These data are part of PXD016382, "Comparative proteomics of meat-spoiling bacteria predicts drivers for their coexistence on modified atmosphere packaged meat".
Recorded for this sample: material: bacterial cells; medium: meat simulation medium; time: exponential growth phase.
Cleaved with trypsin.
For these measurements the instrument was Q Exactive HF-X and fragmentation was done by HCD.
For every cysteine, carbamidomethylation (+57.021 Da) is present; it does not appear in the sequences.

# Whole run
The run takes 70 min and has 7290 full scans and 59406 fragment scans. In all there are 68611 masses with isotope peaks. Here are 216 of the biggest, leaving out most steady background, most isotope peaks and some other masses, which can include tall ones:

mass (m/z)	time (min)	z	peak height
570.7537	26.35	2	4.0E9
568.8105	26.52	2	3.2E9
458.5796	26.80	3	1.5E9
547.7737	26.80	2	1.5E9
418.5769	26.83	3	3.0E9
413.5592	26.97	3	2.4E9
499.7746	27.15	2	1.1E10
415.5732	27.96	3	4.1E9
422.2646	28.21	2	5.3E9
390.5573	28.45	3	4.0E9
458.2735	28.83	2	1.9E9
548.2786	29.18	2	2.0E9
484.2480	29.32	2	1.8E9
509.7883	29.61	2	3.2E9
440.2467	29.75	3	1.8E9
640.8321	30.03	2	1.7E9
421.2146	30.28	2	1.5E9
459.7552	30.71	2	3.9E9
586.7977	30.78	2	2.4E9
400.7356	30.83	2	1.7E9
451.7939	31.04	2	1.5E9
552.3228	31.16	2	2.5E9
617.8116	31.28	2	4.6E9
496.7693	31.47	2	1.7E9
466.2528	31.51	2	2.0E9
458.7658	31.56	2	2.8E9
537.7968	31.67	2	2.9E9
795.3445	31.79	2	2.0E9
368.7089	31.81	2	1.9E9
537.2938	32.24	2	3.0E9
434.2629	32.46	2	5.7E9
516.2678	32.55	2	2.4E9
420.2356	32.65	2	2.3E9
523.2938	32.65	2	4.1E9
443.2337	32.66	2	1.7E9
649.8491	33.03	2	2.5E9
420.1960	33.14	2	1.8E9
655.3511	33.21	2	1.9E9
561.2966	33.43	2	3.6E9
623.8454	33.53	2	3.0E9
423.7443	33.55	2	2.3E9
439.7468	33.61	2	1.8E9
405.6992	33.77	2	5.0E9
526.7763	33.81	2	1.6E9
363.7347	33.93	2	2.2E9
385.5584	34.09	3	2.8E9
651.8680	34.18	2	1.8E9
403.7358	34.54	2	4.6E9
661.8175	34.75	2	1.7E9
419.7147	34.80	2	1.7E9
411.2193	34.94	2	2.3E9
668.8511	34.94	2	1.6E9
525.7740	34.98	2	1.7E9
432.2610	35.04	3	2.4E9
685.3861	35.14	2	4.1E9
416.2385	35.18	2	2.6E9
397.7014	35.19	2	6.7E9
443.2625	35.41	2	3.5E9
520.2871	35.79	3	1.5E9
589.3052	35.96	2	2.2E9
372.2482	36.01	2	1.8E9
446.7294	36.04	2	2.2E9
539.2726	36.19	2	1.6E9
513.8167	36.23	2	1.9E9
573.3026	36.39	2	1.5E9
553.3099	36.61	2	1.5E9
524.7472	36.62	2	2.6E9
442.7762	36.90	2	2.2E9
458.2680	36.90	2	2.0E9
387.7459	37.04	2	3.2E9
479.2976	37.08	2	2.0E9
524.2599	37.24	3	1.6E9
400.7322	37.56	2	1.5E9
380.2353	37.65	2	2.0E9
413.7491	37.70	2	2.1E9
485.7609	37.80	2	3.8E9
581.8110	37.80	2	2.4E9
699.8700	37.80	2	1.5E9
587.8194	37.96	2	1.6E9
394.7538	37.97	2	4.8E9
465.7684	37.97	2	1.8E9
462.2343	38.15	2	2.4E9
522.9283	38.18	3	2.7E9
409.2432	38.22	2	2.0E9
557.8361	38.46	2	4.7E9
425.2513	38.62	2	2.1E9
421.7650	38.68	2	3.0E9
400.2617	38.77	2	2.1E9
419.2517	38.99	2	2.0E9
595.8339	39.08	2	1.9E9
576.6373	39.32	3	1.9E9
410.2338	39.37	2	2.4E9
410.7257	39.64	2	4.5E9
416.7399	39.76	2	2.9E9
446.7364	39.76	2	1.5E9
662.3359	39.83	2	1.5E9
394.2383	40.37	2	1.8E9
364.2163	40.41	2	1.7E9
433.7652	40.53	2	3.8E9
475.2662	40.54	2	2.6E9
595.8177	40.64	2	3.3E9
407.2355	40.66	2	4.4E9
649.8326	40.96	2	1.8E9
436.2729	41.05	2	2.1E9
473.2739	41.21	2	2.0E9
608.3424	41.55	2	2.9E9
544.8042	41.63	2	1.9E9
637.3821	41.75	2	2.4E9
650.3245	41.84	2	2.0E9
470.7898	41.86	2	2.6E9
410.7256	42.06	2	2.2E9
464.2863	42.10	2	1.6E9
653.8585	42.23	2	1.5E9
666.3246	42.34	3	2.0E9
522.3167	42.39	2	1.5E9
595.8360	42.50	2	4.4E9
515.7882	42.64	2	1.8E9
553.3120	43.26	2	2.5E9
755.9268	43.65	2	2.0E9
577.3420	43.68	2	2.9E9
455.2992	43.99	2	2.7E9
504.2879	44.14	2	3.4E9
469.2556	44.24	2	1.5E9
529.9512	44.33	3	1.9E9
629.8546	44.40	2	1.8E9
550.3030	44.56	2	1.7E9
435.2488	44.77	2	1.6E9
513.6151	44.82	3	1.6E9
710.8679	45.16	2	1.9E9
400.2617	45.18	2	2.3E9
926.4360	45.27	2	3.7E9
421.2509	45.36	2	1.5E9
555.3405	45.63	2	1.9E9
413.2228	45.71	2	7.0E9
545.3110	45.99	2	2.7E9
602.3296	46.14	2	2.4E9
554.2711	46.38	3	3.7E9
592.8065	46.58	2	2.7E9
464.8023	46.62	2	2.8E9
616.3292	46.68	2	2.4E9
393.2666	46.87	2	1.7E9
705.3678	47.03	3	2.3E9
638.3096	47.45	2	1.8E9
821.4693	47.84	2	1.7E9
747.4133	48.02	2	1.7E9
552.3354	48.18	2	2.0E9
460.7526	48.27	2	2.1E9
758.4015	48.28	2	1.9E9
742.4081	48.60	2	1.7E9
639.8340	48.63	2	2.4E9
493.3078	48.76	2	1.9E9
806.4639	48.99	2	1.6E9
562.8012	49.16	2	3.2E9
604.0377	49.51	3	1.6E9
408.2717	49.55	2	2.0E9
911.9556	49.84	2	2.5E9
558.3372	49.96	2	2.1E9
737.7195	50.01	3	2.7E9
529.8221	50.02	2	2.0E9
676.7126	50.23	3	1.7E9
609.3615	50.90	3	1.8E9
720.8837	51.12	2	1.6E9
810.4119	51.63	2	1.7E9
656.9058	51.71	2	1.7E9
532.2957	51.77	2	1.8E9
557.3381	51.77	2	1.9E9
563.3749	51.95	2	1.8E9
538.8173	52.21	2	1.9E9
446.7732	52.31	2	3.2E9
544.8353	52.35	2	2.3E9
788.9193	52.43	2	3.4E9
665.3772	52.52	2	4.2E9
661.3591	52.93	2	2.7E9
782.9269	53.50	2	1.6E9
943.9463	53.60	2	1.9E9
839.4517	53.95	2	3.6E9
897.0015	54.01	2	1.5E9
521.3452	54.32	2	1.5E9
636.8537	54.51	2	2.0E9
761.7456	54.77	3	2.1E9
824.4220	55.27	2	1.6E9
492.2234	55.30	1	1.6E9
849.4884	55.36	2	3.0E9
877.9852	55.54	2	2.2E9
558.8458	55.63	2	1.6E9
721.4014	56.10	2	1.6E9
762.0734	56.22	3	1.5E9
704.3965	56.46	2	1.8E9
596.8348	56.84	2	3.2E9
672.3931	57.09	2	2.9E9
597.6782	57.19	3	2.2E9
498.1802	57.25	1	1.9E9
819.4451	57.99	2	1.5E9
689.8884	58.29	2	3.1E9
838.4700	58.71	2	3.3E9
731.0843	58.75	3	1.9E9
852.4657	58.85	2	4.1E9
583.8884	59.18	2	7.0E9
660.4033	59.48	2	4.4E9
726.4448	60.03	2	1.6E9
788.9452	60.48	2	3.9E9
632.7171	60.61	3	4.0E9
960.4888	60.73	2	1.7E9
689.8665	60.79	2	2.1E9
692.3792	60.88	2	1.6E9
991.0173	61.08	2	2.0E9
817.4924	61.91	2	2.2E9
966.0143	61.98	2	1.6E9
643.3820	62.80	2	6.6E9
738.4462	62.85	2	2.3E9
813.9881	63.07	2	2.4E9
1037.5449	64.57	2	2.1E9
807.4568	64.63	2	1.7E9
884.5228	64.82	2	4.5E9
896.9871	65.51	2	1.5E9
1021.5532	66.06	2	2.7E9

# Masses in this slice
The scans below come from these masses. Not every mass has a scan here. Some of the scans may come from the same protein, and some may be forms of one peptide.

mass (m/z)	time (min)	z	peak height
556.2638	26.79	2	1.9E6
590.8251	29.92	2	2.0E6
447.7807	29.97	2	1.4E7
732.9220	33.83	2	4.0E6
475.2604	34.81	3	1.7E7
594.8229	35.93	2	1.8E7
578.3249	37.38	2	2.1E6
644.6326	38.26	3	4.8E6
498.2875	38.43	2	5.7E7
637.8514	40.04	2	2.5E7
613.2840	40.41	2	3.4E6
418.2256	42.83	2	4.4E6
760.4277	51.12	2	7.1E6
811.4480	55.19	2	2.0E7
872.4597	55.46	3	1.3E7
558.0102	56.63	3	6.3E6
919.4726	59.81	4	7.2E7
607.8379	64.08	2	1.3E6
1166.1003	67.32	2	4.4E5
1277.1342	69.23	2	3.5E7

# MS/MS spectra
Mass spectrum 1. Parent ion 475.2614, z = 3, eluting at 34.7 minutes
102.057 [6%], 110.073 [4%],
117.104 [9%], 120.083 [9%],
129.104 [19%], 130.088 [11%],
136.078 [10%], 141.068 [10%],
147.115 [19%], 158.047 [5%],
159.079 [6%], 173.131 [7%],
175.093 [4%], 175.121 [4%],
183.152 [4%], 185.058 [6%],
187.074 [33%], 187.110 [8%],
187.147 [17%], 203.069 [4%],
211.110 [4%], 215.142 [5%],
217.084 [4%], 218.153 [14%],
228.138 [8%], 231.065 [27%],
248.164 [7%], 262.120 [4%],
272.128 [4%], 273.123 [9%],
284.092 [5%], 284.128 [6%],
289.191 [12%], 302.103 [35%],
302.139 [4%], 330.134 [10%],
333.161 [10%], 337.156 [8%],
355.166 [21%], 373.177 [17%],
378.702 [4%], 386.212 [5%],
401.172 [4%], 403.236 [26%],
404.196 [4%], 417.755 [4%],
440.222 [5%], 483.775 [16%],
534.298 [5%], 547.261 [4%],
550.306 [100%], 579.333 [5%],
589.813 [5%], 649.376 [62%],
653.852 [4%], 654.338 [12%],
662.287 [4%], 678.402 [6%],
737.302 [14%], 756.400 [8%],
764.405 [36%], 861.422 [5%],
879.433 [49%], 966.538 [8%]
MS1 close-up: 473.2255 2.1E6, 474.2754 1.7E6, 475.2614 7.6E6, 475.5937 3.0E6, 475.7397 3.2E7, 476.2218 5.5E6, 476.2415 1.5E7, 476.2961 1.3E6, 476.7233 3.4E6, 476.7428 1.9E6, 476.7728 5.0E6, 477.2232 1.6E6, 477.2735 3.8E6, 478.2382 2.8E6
Matches:
1. VQETPLHEELTK (0.90)
From: DNA-binding response regulator (liaR, A0A1D2LZD5)
Annotated peaks: 147.115 -> y1 +K; 248.164 -> y2 +T; 756.400 -> y6; 378.702 -> y6++; 966.538 -> y8 +PL; 483.775 -> y8++; 534.298 -> y9++ +T; 228.138 -> b2 +VQ; 129.104 -> y1-H2O; 130.088 -> y1-NH3; 589.813 -> y10-H2O++; 654.338 -> y11-NH3++; 211.110 -> b2-NH3; 440.222 -> b4-H2O; 102.057 -> immonium E; 110.073 -> immonium H

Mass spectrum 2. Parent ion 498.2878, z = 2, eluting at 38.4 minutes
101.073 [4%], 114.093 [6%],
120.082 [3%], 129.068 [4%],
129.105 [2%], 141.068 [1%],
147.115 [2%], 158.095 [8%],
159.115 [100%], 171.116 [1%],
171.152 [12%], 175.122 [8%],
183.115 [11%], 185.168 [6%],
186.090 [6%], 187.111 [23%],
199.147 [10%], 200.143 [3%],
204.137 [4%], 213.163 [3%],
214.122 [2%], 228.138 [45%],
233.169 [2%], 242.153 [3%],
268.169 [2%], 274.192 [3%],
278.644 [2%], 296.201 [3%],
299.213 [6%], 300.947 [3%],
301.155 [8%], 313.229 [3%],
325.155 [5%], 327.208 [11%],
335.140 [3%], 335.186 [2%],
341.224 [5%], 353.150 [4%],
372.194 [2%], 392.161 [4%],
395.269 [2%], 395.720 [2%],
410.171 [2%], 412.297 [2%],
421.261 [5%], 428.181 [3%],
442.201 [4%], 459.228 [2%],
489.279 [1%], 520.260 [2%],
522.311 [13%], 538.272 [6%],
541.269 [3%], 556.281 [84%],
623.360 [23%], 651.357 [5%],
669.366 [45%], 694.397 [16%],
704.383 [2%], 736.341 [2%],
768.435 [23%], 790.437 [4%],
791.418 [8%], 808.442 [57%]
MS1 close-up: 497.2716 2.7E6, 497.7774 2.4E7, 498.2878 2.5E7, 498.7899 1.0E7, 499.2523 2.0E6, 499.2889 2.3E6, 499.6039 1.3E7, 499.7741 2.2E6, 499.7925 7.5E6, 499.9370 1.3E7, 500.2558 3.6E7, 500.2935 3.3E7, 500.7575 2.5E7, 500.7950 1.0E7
Matches:
1. GAVVLPN(-17.03)GTGK (0.70)
From: Large ribosomal subunit protein uL1 (rplA, A0A1D2KCY2), if the peptide is right
Annotated peaks: 147.115 -> y1 +K; 204.137 -> y2 +G; 459.228 -> y5 +N(-17.03)GT; 556.281 -> y6 +P; 278.644 -> y6++; 669.366 -> y7 +L; 335.186 -> y7++; 768.435 -> y8 +V; 129.068 -> b2 +GA; 228.138 -> b3 +V; 327.208 -> b4 +V; 129.105 -> y1-H2O; 187.111 -> y2-NH3; 442.201 -> y5-NH3; 538.272 -> y6-H2O; 651.357 -> y7-H2O; 101.073 -> a2; 200.143 -> a3; 299.213 -> a4; 489.279 -> p-H2O++; 171.116 -> AV internal; 171.152 -> VV-CO internal; 185.168 -> VL-CO internal; 199.147 -> VV internal; 213.163 -> VL internal; 353.150 -> PN(-17.03)GT internal; 410.171 -> PN(-17.03)GTG internal

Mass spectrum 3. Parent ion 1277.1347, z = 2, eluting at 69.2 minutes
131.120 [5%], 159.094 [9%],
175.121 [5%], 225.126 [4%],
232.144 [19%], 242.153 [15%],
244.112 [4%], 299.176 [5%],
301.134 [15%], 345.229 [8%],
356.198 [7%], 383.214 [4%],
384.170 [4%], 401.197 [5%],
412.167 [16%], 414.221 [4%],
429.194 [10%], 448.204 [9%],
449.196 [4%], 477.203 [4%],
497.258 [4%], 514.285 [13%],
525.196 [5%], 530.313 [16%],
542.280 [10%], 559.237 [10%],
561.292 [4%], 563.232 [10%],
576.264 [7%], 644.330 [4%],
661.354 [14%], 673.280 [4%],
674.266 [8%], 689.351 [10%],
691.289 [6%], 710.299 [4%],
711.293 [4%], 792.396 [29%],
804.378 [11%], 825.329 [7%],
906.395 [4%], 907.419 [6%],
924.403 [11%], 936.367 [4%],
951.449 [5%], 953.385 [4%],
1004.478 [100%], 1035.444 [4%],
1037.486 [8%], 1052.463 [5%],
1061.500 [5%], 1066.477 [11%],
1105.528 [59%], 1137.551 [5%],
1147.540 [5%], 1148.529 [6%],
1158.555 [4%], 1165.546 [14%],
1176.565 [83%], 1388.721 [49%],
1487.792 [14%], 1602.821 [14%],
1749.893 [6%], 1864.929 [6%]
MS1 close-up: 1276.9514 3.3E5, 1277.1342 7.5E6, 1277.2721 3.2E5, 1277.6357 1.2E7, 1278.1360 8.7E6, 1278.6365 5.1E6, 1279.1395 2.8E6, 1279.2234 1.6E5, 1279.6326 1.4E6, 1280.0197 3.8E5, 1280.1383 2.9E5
Matches:
1. IQGGWFDFDVIVATPDMMGQIGR (0.99)
From: Large ribosomal subunit protein uL1 (rplA, A0A1D2KCY2)
Annotated peaks: 175.121 -> y1 +R; 232.144 -> y2 +G; 345.229 -> y3 +I; 530.313 -> y5 +GQ; 661.354 -> y6 +M; 792.396 -> y7 +M; 907.419 -> y8 +D; 1004.478 -> y9 +P; 1105.528 -> y10 +T; 1176.565 -> y11 +A; 1388.721 -> y13 +IV; 1487.792 -> y14 +V; 1602.821 -> y15 +D; 1749.893 -> y16 +F; 1864.929 -> y17 +D; 242.153 -> b2 +IQ; 299.176 -> b3 +G; 356.198 -> b4 +G; 542.280 -> b5 +W; 689.351 -> b6 +F; 804.378 -> b7 +D; 951.449 -> b8 +F; 1066.477 -> b9 +D; 1165.546 -> b10 +V; 644.330 -> y6-NH3; 1158.555 -> y11-H2O; 225.126 -> b2-NH3; 1147.540 -> b10-H2O; 1148.529 -> b10-NH3; 514.285 -> a5; 1137.551 -> a10; 244.112 -> GW internal; 301.134 -> GGW internal; 429.194 -> QGGW internal; 448.204 -> GGWF internal; 477.203 -> DFDV internal; 159.094 -> immonium W

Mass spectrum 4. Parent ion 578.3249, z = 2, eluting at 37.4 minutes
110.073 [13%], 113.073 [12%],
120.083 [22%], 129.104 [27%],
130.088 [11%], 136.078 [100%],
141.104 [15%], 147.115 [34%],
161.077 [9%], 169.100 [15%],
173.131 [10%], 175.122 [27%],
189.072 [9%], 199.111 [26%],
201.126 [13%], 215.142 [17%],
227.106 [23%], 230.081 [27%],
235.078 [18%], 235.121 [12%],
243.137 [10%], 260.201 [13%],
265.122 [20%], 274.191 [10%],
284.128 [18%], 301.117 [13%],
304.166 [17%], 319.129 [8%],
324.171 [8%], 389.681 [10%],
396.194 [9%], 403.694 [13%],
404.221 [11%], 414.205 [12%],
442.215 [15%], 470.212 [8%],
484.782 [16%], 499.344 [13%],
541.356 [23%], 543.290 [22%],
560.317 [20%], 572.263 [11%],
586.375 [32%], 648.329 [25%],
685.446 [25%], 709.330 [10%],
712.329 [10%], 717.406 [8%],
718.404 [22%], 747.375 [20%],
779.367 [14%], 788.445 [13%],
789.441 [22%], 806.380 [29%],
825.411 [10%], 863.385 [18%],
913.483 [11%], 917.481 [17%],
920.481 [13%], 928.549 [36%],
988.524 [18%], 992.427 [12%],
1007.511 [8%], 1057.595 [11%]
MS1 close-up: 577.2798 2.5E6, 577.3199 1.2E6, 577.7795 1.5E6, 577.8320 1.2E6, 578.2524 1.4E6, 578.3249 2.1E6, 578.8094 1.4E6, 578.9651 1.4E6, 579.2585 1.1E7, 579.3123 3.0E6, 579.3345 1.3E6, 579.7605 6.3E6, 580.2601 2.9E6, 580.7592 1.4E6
Matches: not identified

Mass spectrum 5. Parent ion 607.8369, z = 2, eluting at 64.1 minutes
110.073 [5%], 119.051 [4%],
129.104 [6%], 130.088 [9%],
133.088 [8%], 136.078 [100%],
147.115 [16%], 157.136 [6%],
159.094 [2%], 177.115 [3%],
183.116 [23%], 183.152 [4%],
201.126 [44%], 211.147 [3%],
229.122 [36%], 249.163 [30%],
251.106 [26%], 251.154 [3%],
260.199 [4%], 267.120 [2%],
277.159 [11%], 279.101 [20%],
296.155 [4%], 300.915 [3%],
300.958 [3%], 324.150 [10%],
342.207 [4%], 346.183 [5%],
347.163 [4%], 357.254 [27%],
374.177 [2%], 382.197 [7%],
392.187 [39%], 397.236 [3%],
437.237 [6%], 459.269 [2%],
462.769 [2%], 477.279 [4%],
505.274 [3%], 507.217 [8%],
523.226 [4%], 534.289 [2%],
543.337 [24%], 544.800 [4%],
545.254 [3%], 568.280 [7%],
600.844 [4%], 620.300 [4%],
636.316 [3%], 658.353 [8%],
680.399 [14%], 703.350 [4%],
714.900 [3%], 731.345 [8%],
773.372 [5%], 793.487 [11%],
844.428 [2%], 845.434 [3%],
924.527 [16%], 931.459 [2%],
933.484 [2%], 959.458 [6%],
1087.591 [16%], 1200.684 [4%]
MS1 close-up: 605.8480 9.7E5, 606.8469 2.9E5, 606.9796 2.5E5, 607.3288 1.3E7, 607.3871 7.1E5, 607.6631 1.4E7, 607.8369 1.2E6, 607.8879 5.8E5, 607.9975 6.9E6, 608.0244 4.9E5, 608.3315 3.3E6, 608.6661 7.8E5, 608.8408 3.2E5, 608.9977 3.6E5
Matches: unknown

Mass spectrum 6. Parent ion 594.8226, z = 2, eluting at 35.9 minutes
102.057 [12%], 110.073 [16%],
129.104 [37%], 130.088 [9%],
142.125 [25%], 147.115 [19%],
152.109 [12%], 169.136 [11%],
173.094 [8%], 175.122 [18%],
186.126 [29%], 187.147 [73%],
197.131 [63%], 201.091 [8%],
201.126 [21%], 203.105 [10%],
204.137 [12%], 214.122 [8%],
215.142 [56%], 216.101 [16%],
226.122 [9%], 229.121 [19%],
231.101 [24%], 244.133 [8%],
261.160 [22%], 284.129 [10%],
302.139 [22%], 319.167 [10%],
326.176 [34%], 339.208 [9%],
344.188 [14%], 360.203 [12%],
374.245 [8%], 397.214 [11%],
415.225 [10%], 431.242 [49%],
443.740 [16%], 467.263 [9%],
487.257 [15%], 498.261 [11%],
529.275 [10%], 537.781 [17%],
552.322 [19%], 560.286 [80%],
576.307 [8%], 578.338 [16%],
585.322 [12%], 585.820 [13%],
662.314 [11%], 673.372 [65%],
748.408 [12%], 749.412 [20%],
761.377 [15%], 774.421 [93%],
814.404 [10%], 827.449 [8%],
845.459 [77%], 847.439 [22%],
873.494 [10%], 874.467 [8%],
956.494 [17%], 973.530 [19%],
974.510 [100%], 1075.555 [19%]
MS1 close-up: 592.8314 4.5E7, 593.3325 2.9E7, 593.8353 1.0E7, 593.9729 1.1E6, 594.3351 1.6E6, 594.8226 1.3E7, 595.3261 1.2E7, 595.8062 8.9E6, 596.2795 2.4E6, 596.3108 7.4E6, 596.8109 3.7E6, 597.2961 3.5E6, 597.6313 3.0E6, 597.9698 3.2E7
Matches:
1. LTEATLEANAR (0.99)
From: Glucosamine-6-phosphate deaminase (nagB, A0A1D2KWV1)
Annotated peaks: 175.122 -> y1 +R; 360.203 -> y3 +NA; 431.242 -> y4 +A; 560.286 -> y5 +E; 673.372 -> y6 +L; 774.421 -> y7 +T; 845.459 -> y8 +A; 974.510 -> y9 +E; 1075.555 -> y10 +T; 215.142 -> b2 +LT; 344.188 -> b3 +E; 415.225 -> b4 +A; 827.449 -> y8-H2O; 956.494 -> y9-H2O; 529.275 -> y10-H2O++; 197.131 -> b2-H2O; 326.176 -> b3-H2O; 397.214 -> b4-H2O; 498.261 -> b5-H2O; 187.147 -> a2; 585.820 -> p-H2O++; 173.094 -> AT internal; 201.091 -> EA internal; 203.105 -> TE-CO internal; 231.101 -> TE internal; 284.129 -> TEA-H2O internal; 302.139 -> TEA internal; 102.057 -> immonium E

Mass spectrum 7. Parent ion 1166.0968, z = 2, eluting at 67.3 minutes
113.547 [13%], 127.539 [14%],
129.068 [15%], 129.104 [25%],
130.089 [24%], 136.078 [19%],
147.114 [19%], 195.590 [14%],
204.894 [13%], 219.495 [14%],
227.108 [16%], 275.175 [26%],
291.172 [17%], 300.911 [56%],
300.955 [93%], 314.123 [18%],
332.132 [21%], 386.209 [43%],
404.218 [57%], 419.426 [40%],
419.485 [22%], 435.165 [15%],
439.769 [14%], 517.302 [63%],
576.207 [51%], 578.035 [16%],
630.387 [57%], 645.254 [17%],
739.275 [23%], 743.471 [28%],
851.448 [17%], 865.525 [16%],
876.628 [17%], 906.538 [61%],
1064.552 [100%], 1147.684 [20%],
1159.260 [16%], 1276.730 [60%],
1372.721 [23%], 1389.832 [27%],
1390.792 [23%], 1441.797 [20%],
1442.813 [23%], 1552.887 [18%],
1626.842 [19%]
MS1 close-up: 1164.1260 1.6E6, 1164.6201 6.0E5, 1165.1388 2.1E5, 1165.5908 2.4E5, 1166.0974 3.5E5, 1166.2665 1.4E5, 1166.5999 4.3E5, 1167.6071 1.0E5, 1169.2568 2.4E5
Matches:
1. TTPSM(+15.99)EDYIEQIYLLIEQK selected as M+1 (0.98)
From: Manganese transport regulator (mntR, A0A1D2LA14)
Annotated peaks: 147.114 -> y1 +K; 275.175 -> y2 +Q; 404.218 -> y3 +E; 517.302 -> y4 +I; 630.387 -> y5 +L; 743.471 -> y6 +L; 906.538 -> y7 +Y; 1147.684 -> y9 +QI; 1276.730 -> y10 +E; 1389.832 -> y11 +I; 1552.887 -> y12 +Y; 1064.552 -> y17++; 129.104 -> y1-H2O; 130.089 -> y1-NH3; 386.209 -> y3-H2O; 645.254 -> b6-H2O; 332.132 -> PSM(+15.99) internal; 576.207 -> PSM(+15.99)ED internal; 136.078 -> immonium Y

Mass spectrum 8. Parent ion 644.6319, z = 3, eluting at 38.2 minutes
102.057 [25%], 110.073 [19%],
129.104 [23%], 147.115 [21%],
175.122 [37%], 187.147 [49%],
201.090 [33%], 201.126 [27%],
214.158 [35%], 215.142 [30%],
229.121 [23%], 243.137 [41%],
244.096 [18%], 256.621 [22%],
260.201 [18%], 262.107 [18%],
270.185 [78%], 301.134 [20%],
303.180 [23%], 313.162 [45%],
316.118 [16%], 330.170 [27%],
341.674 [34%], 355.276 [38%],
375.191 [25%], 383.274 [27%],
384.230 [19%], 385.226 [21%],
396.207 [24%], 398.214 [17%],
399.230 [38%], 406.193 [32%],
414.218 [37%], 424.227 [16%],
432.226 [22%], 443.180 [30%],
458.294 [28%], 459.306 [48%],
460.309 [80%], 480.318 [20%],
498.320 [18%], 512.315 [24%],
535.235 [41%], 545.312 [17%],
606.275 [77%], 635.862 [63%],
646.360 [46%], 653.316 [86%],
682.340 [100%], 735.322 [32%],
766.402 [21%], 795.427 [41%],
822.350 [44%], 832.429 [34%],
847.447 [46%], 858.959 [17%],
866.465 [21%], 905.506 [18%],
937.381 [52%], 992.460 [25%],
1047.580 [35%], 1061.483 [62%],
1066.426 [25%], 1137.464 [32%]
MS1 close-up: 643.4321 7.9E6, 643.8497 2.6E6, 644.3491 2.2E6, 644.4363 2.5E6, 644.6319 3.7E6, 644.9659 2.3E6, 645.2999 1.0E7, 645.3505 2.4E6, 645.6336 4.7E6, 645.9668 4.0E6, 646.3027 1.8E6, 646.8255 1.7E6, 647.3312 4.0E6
Matches:
1. HYLPNGLAEDSEAECAR (0.99)
From: Glucosamine-6-phosphate deaminase (nagB, A0A1D2KWV1)
Annotated peaks: 175.122 -> y1 +R; 406.193 -> y3 +CA; 535.235 -> y4 +E; 606.275 -> y5 +A; 735.322 -> y6 +E; 822.350 -> y7 +S; 937.381 -> y8 +D; 1066.426 -> y9 +E; 1137.464 -> y10 +A; 301.134 -> b2 +HY; 414.218 -> b3 +L; 313.162 -> b5++ +PN; 682.340 -> b6 +G; 341.674 -> b6++; 795.427 -> b7 +L; 398.214 -> b7++; 866.465 -> b8 +A; 396.207 -> b3-H2O; 316.118 -> AED internal; 102.057 -> immonium E; 110.073 -> immonium H

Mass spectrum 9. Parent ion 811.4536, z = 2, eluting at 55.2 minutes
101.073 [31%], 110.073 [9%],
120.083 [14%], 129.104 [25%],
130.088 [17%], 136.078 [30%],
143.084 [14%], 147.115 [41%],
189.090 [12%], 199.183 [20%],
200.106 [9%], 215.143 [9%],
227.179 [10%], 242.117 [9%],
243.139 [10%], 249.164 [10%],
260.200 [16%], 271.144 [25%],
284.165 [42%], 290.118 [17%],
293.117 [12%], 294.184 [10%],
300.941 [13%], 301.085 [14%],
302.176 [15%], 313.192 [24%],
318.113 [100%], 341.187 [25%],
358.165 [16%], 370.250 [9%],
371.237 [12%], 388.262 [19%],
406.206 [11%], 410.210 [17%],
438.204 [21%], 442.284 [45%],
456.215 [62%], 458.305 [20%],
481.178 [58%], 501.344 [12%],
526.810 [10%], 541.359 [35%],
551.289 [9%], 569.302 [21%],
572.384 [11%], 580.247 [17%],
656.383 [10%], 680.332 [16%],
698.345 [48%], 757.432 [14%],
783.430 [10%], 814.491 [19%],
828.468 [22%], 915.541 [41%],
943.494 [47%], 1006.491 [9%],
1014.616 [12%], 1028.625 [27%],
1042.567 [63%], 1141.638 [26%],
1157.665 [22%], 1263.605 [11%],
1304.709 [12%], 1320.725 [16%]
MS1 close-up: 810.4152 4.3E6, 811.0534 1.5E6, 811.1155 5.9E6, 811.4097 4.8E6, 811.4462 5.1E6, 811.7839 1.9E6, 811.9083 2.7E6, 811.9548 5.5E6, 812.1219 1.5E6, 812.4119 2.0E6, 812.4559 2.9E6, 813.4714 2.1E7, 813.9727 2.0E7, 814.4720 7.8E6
Matches:
1. STLYELTNQAIQLK (0.99)
From: Siphovirus Gp157 family protein (CNY62_02580, A0A291BW84)
Annotated peaks: 147.115 -> y1 +K; 260.200 -> y2 +L; 388.262 -> y3 +Q; 501.344 -> y4 +I; 572.384 -> y5 +A; 814.491 -> y7 +NQ; 915.541 -> y8 +T; 1028.625 -> y9 +L; 1157.665 -> y10 +E; 1320.725 -> y11 +Y; 189.090 -> b2 +ST; 302.176 -> b3 +L; 129.104 -> y1-H2O; 130.088 -> y1-NH3; 370.250 -> y3-H2O; 371.237 -> y3-NH3; 284.165 -> b3-H2O; 313.192 -> QAI internal; 406.206 -> LYE internal; 101.073 -> immonium Q; 136.078 -> immonium Y

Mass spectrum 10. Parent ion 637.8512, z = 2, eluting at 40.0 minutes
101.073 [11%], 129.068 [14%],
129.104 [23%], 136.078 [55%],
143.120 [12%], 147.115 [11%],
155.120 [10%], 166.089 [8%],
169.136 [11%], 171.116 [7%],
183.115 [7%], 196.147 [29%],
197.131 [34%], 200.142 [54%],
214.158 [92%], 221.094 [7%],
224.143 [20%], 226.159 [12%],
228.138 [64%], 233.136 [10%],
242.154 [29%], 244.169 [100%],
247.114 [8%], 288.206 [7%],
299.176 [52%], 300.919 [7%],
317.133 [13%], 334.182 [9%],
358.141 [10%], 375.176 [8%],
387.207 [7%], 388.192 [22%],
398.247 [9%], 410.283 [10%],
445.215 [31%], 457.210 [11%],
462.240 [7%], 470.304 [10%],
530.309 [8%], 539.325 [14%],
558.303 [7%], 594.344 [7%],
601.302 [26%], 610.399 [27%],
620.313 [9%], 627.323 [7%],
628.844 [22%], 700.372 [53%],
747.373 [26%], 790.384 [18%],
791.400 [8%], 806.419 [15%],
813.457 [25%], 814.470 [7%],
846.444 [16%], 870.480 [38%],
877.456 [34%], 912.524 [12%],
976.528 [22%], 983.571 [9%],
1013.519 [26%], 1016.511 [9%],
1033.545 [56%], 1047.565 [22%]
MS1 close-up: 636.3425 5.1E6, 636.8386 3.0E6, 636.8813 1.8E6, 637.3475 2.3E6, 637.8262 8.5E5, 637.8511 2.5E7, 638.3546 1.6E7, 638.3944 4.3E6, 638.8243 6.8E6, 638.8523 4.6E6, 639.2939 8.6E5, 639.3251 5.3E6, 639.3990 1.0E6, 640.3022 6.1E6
Matches:
1. QIYGIVNQDPK (0.90)
From: 5-bromo-4-chloroindolyl phosphate hydrolysis protein (BTBSAS_110110, A0A291BZH7)
Annotated peaks: 147.115 -> y1 +K; 244.169 -> y2 +P; 601.302 -> y5 +NQD; 700.372 -> y6 +V; 813.457 -> y7 +I; 870.480 -> y8 +G; 1033.545 -> y9 +Y; 242.154 -> b2 +QI; 462.240 -> b4 +YG; 129.104 -> y1-H2O; 226.159 -> y2-H2O; 1016.511 -> y9-NH3; 224.143 -> b2-H2O; 387.207 -> b3-H2O; 388.192 -> b3-NH3; 445.215 -> b4-NH3; 558.303 -> b5-NH3; 1013.519 -> b9-H2O; 101.073 -> a1; 214.158 -> a2; 628.844 -> p-H2O++; 143.120 -> GI-CO internal; 171.116 -> GI internal; 221.094 -> YG internal; 334.182 -> IYG internal; 358.141 -> NQD internal; 457.210 -> VNQD internal; 136.078 -> immonium Y

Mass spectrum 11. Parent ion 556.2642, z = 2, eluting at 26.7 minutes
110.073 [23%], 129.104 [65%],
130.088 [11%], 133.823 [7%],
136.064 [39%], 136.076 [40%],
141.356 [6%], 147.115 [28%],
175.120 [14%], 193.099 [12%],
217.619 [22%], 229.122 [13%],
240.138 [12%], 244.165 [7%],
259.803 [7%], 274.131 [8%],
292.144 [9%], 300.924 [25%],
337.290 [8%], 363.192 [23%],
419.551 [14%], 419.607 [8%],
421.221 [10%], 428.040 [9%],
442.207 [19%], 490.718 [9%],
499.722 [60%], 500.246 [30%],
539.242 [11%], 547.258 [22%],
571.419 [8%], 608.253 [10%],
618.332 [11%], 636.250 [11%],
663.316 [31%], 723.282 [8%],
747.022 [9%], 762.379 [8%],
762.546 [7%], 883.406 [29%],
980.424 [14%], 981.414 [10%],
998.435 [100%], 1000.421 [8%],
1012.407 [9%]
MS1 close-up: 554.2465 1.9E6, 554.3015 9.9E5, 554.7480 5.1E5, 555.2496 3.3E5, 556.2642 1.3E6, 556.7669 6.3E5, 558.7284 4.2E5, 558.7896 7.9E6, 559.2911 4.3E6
Matches: not identified

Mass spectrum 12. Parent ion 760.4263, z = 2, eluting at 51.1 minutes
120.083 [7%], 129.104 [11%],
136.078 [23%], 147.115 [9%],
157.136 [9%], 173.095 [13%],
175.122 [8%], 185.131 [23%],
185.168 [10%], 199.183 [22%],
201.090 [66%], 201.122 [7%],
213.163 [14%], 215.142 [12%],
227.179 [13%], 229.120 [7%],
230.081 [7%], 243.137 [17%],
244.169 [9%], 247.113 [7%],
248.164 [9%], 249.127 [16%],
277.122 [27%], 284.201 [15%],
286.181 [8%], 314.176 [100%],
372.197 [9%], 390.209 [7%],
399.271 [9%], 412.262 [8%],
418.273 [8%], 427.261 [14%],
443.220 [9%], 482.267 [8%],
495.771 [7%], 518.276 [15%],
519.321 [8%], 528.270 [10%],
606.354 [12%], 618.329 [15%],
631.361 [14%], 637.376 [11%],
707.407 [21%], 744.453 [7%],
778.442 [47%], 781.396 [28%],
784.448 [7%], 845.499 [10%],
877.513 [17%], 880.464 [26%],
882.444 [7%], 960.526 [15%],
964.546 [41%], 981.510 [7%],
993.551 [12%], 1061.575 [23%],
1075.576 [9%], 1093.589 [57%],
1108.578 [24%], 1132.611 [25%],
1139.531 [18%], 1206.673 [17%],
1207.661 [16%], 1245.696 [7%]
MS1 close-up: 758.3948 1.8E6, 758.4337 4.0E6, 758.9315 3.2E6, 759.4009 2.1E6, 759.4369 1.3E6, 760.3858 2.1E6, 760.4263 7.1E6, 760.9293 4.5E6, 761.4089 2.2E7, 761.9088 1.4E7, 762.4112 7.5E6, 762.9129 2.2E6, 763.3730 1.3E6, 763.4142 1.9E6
Matches:
1. AELIESVATSTGLTK (0.99)
From: DNA-binding protein HU (CKN69_10455, A0A2R8A0F1, Carnobacterium divergens)
Annotated peaks: 147.115 -> y1 +K; 248.164 -> y2 +T; 418.273 -> y4 +GL; 519.321 -> y5 +T; 606.354 -> y6 +S; 707.407 -> y7 +T; 778.442 -> y8 +A; 877.513 -> y9 +V; 964.546 -> y10 +S; 1093.589 -> y11 +E; 1206.673 -> y12 +I; 201.090 -> b2 +AE; 314.176 -> b3 +L; 427.261 -> b4 +I; 129.104 -> y1-H2O; 1075.576 -> y11-H2O; 173.095 -> a2; 286.181 -> a3; 199.183 -> LI-CO internal; 215.142 -> LT internal; 227.179 -> LI internal; 243.137 -> EL internal
Likely interfering peptide: IAEVDIVYGEGISR, charge 2, m/z 760.92; its peaks: 175.122 -> y1; 185.131 -> b2; 528.270 -> b5; 618.329 -> y6; 781.396 -> y7; 880.464 -> y8; 993.551 -> y9; 1108.578 -> y10

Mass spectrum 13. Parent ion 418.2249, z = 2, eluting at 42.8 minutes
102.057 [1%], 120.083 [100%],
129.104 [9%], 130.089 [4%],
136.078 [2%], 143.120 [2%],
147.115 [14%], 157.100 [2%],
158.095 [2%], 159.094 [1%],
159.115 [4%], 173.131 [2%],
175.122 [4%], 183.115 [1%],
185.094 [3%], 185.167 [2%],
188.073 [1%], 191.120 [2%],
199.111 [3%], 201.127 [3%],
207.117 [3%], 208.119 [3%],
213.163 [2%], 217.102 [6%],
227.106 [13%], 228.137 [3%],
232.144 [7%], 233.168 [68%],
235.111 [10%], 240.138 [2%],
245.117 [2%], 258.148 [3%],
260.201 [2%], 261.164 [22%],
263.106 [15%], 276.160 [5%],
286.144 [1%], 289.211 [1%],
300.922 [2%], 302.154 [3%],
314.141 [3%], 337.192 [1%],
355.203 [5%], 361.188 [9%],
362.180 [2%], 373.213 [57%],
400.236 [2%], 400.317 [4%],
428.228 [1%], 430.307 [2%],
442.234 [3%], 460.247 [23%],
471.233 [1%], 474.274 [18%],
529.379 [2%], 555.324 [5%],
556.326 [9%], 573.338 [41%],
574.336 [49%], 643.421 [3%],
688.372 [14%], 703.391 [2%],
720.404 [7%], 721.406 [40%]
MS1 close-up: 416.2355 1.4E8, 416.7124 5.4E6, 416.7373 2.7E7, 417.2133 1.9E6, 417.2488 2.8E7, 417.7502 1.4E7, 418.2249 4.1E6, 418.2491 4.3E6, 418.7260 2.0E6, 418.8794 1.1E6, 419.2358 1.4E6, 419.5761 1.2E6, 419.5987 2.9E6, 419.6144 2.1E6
Matches:
1. FDVLEGR (0.99)
From: Putative tautomerase (yrdN, A0A1D2KWA5)
Annotated peaks: 175.122 -> y1 +R; 232.144 -> y2 +G; 361.188 -> y3 +E; 474.274 -> y4 +L; 573.338 -> y5 +V; 688.372 -> y6 +D; 263.106 -> b2 +FD; 362.180 -> b3 +V; 158.095 -> y1-NH3; 235.111 -> a2; 102.057 -> immonium E; 120.083 -> immonium F

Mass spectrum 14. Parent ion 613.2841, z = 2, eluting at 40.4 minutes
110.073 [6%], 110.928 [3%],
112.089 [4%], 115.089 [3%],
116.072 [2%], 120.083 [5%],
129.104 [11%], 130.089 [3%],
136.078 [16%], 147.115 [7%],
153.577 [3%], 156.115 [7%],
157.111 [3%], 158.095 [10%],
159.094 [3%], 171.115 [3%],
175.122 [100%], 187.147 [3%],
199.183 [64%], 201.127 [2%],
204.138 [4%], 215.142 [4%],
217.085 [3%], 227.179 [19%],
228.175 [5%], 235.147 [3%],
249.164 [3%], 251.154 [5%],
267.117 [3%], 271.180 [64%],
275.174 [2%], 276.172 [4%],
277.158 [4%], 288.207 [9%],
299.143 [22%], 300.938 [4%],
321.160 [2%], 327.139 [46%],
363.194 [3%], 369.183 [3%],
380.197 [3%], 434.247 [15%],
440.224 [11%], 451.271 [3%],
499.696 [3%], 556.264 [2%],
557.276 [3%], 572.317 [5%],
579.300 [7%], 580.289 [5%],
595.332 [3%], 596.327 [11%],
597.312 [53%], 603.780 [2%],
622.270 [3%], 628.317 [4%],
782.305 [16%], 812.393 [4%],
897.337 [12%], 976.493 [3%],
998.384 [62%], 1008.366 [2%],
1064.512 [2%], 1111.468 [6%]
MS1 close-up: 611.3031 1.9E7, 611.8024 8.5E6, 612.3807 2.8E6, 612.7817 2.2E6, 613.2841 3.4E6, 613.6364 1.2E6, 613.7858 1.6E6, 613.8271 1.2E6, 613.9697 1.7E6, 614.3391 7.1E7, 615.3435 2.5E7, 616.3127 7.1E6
Matches: no confident match

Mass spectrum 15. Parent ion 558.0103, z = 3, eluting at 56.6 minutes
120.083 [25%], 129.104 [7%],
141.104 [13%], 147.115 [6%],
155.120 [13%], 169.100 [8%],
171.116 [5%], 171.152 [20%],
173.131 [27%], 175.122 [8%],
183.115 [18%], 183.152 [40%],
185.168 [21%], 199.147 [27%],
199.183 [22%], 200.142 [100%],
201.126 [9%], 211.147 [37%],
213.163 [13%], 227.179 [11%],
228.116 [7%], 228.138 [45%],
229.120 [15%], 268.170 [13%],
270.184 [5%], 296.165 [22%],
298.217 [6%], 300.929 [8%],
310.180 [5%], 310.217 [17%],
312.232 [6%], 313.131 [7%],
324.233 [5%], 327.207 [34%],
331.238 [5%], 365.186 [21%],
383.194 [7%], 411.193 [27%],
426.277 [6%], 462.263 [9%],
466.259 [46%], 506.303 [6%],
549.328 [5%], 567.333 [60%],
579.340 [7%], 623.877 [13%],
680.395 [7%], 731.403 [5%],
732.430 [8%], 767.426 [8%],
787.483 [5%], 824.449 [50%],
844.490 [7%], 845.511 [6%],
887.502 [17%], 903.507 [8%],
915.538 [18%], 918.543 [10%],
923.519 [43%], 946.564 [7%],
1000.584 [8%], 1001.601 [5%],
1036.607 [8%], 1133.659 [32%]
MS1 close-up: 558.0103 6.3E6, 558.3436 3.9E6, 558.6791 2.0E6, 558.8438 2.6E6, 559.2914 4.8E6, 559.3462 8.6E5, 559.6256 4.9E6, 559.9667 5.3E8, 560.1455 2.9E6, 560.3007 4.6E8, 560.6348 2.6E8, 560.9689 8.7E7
Matches: none found

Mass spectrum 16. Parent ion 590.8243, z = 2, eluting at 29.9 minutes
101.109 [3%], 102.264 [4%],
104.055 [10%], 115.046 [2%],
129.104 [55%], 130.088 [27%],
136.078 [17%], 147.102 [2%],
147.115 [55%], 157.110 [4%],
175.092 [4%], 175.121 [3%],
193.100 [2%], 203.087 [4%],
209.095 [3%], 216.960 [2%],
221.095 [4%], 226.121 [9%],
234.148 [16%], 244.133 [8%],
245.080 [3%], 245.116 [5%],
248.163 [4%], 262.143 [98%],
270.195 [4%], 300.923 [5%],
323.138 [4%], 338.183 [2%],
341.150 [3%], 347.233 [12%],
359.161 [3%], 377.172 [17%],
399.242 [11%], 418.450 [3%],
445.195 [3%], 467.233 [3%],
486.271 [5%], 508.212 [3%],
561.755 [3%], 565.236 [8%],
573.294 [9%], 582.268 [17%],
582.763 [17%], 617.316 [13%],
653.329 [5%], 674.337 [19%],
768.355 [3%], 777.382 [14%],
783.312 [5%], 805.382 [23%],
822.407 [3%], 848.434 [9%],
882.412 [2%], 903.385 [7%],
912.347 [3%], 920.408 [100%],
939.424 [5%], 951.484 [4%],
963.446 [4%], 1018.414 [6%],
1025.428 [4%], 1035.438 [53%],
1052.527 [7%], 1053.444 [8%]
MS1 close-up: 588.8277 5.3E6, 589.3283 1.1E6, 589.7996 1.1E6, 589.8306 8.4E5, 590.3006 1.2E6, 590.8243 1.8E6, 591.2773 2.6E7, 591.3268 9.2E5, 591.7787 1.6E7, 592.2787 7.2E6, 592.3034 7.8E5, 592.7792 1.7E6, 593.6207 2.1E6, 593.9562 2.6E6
Matches:
1. KTGTVTMDVTK (0.75)
From: Large ribosomal subunit protein uL1 (rplA, A0A1D2KCY2), if the peptide is right
Annotated peaks: 147.115 -> y1 +K; 248.163 -> y2 +T; 347.233 -> y3 +V; 951.484 -> y9; 1052.527 -> y10 +T; 467.233 -> b9++; 129.104 -> y1-H2O; 130.088 -> y1-NH3; 101.109 -> a1; 104.055 -> immonium M

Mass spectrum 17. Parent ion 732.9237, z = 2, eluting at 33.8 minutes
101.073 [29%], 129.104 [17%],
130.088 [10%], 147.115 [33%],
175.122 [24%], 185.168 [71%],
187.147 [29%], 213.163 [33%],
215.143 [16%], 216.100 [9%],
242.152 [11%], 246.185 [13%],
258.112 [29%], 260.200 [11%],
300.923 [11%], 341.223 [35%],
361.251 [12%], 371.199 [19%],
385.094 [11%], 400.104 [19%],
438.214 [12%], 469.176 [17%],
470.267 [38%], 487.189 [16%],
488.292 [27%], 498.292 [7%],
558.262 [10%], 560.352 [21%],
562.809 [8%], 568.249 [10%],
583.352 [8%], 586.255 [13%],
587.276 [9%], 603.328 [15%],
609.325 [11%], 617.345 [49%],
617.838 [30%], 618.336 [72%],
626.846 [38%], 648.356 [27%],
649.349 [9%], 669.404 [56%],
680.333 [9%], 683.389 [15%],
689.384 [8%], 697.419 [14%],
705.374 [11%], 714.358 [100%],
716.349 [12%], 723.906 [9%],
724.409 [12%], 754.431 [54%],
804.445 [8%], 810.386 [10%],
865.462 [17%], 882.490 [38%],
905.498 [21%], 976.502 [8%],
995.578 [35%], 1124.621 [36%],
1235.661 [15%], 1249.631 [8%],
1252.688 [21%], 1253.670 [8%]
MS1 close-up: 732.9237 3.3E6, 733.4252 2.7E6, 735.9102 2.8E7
Matches:
1. VIQELQGHAQTIK (0.99)
From: Siphovirus Gp157 family protein (CNY62_02580, A0A291BW84)
Annotated peaks: 147.115 -> y1 +K; 260.200 -> y2 +I; 361.251 -> y3 +T; 560.352 -> y5 +AQ; 754.431 -> y7 +GH; 882.490 -> y8 +Q; 995.578 -> y9 +L; 498.292 -> y9++; 1124.621 -> y10 +E; 562.809 -> y10++; 1252.688 -> y11 +Q; 626.846 -> y11++; 683.389 -> y12++ +I; 213.163 -> b2 +VI; 341.223 -> b3 +Q; 470.267 -> b4 +E; 583.352 -> b5 +L; 905.498 -> b8 +QGH; 603.328 -> b11++ +AQT; 129.104 -> y1-H2O; 130.088 -> y1-NH3; 865.462 -> y8-NH3; 1235.661 -> y11-NH3; 617.838 -> y11-H2O++; 618.336 -> y11-NH3++; 185.168 -> a2; 724.409 -> p-NH3++; 187.147 -> TI-CO internal; 215.143 -> TI internal; 242.152 -> IQ internal; 258.112 -> QE internal; 371.199 -> IQE internal; 438.214 -> HAQT internal; 101.073 -> immonium Q

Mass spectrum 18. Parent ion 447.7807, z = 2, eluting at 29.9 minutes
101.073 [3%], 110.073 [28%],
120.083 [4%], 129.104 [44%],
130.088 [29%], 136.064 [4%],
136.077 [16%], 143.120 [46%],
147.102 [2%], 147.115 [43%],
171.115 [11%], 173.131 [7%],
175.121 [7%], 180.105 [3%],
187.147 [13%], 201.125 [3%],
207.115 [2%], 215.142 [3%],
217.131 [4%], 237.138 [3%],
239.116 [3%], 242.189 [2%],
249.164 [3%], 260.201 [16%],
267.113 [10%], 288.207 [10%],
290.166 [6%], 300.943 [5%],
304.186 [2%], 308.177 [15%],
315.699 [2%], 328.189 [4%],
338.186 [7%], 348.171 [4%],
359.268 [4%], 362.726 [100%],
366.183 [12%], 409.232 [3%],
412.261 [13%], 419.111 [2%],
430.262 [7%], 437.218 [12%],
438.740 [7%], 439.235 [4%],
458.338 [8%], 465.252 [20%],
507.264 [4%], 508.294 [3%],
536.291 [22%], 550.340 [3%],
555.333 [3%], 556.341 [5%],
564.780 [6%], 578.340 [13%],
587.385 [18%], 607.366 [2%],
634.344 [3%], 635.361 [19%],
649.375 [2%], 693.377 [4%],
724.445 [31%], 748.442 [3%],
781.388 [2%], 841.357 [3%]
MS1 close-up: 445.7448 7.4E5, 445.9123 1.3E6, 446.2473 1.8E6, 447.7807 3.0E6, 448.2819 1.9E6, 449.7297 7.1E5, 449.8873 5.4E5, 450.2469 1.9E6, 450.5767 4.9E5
Matches:
1. AVHEVVLK (0.99)
From: Large ribosomal subunit protein uL1 (rplA, A0A1D2KCY2)
Annotated peaks: 147.115 -> y1 +K; 260.201 -> y2 +L; 359.268 -> y3 +V; 458.338 -> y4 +V; 587.385 -> y5 +E; 724.445 -> y6 +H; 362.726 -> y6++; 412.261 -> y7++ +V; 171.115 -> b2 +AV; 308.177 -> b3 +H; 437.218 -> b4 +E; 536.291 -> b5 +V; 635.361 -> b6 +V; 748.442 -> b7 +L; 129.104 -> y1-H2O; 130.088 -> y1-NH3; 242.189 -> y2-H2O; 290.166 -> b3-H2O; 143.120 -> a2; 508.294 -> a5; 607.366 -> a6; 237.138 -> VH internal; 239.116 -> HE-CO internal; 267.113 -> HE internal; 328.189 -> EVV internal; 348.171 -> VHE-H2O internal; 366.183 -> VHE internal; 465.252 -> VHEV internal; 110.073 -> immonium H

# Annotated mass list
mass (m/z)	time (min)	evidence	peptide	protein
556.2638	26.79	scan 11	unassigned	-
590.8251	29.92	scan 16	KTGTVTMDVTK (uncertain)	rplA, if the peptide is right
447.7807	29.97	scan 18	AVHEVVLK	rplA
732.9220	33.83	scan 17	VIQELQGHAQTIK	Siphovirus Gp157 family protein (A0A291BW84)
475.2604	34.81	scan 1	VQETPLHEELTK	liaR
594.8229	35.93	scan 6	LTEATLEANAR	nagB
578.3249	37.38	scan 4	unassigned	-
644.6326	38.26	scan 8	HYLPNGLAEDSEAECAR	nagB
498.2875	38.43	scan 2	GAVVLPN(-17.03)GTGK (uncertain)	rplA, if the peptide is right
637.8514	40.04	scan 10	QIYGIVNQDPK	5-bromo-4-chloroindolyl phosphate hydrolysis protein (A0A291BZH7)
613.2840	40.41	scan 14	unassigned	-
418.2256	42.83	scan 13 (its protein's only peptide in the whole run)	FDVLEGR	yrdN (rests on one peptide)
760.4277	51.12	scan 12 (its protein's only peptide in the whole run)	AELIESVATSTGLTK	DNA-binding protein HU (A0A2R8A0F1) (rests on one peptide)
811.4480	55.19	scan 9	STLYELTNQAIQLK	Siphovirus Gp157 family protein (A0A291BW84)
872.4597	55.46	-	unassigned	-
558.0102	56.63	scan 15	unassigned	-
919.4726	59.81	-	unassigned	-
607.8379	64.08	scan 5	unassigned	-
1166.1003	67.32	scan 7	TTPSM(+15.99)EDYIEQIYLLIEQK selected as M+1	mntR
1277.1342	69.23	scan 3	IQGGWFDFDVIVATPDMMGQIGR	rplA

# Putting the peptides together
- Scans 3 and 18: 2 peptides of Large ribosomal subunit protein uL1 (rplA, A0A1D2KCY2). These scans cover residues 104-126 and 191-198 of its 230 residues. Scans 2 and 16 may belong here too.
- Scans 6 and 8: 2 peptides of Glucosamine-6-phosphate deaminase (nagB, A0A1D2KWV1). These scans cover residues 93-109 and 150-160 of its 236 residues.
- Scans 9 and 17: 2 peptides of Siphovirus Gp157 family protein (CNY62_02580, A0A291BW84). These scans cover residues 2-15 and 47-59 of its 159 residues.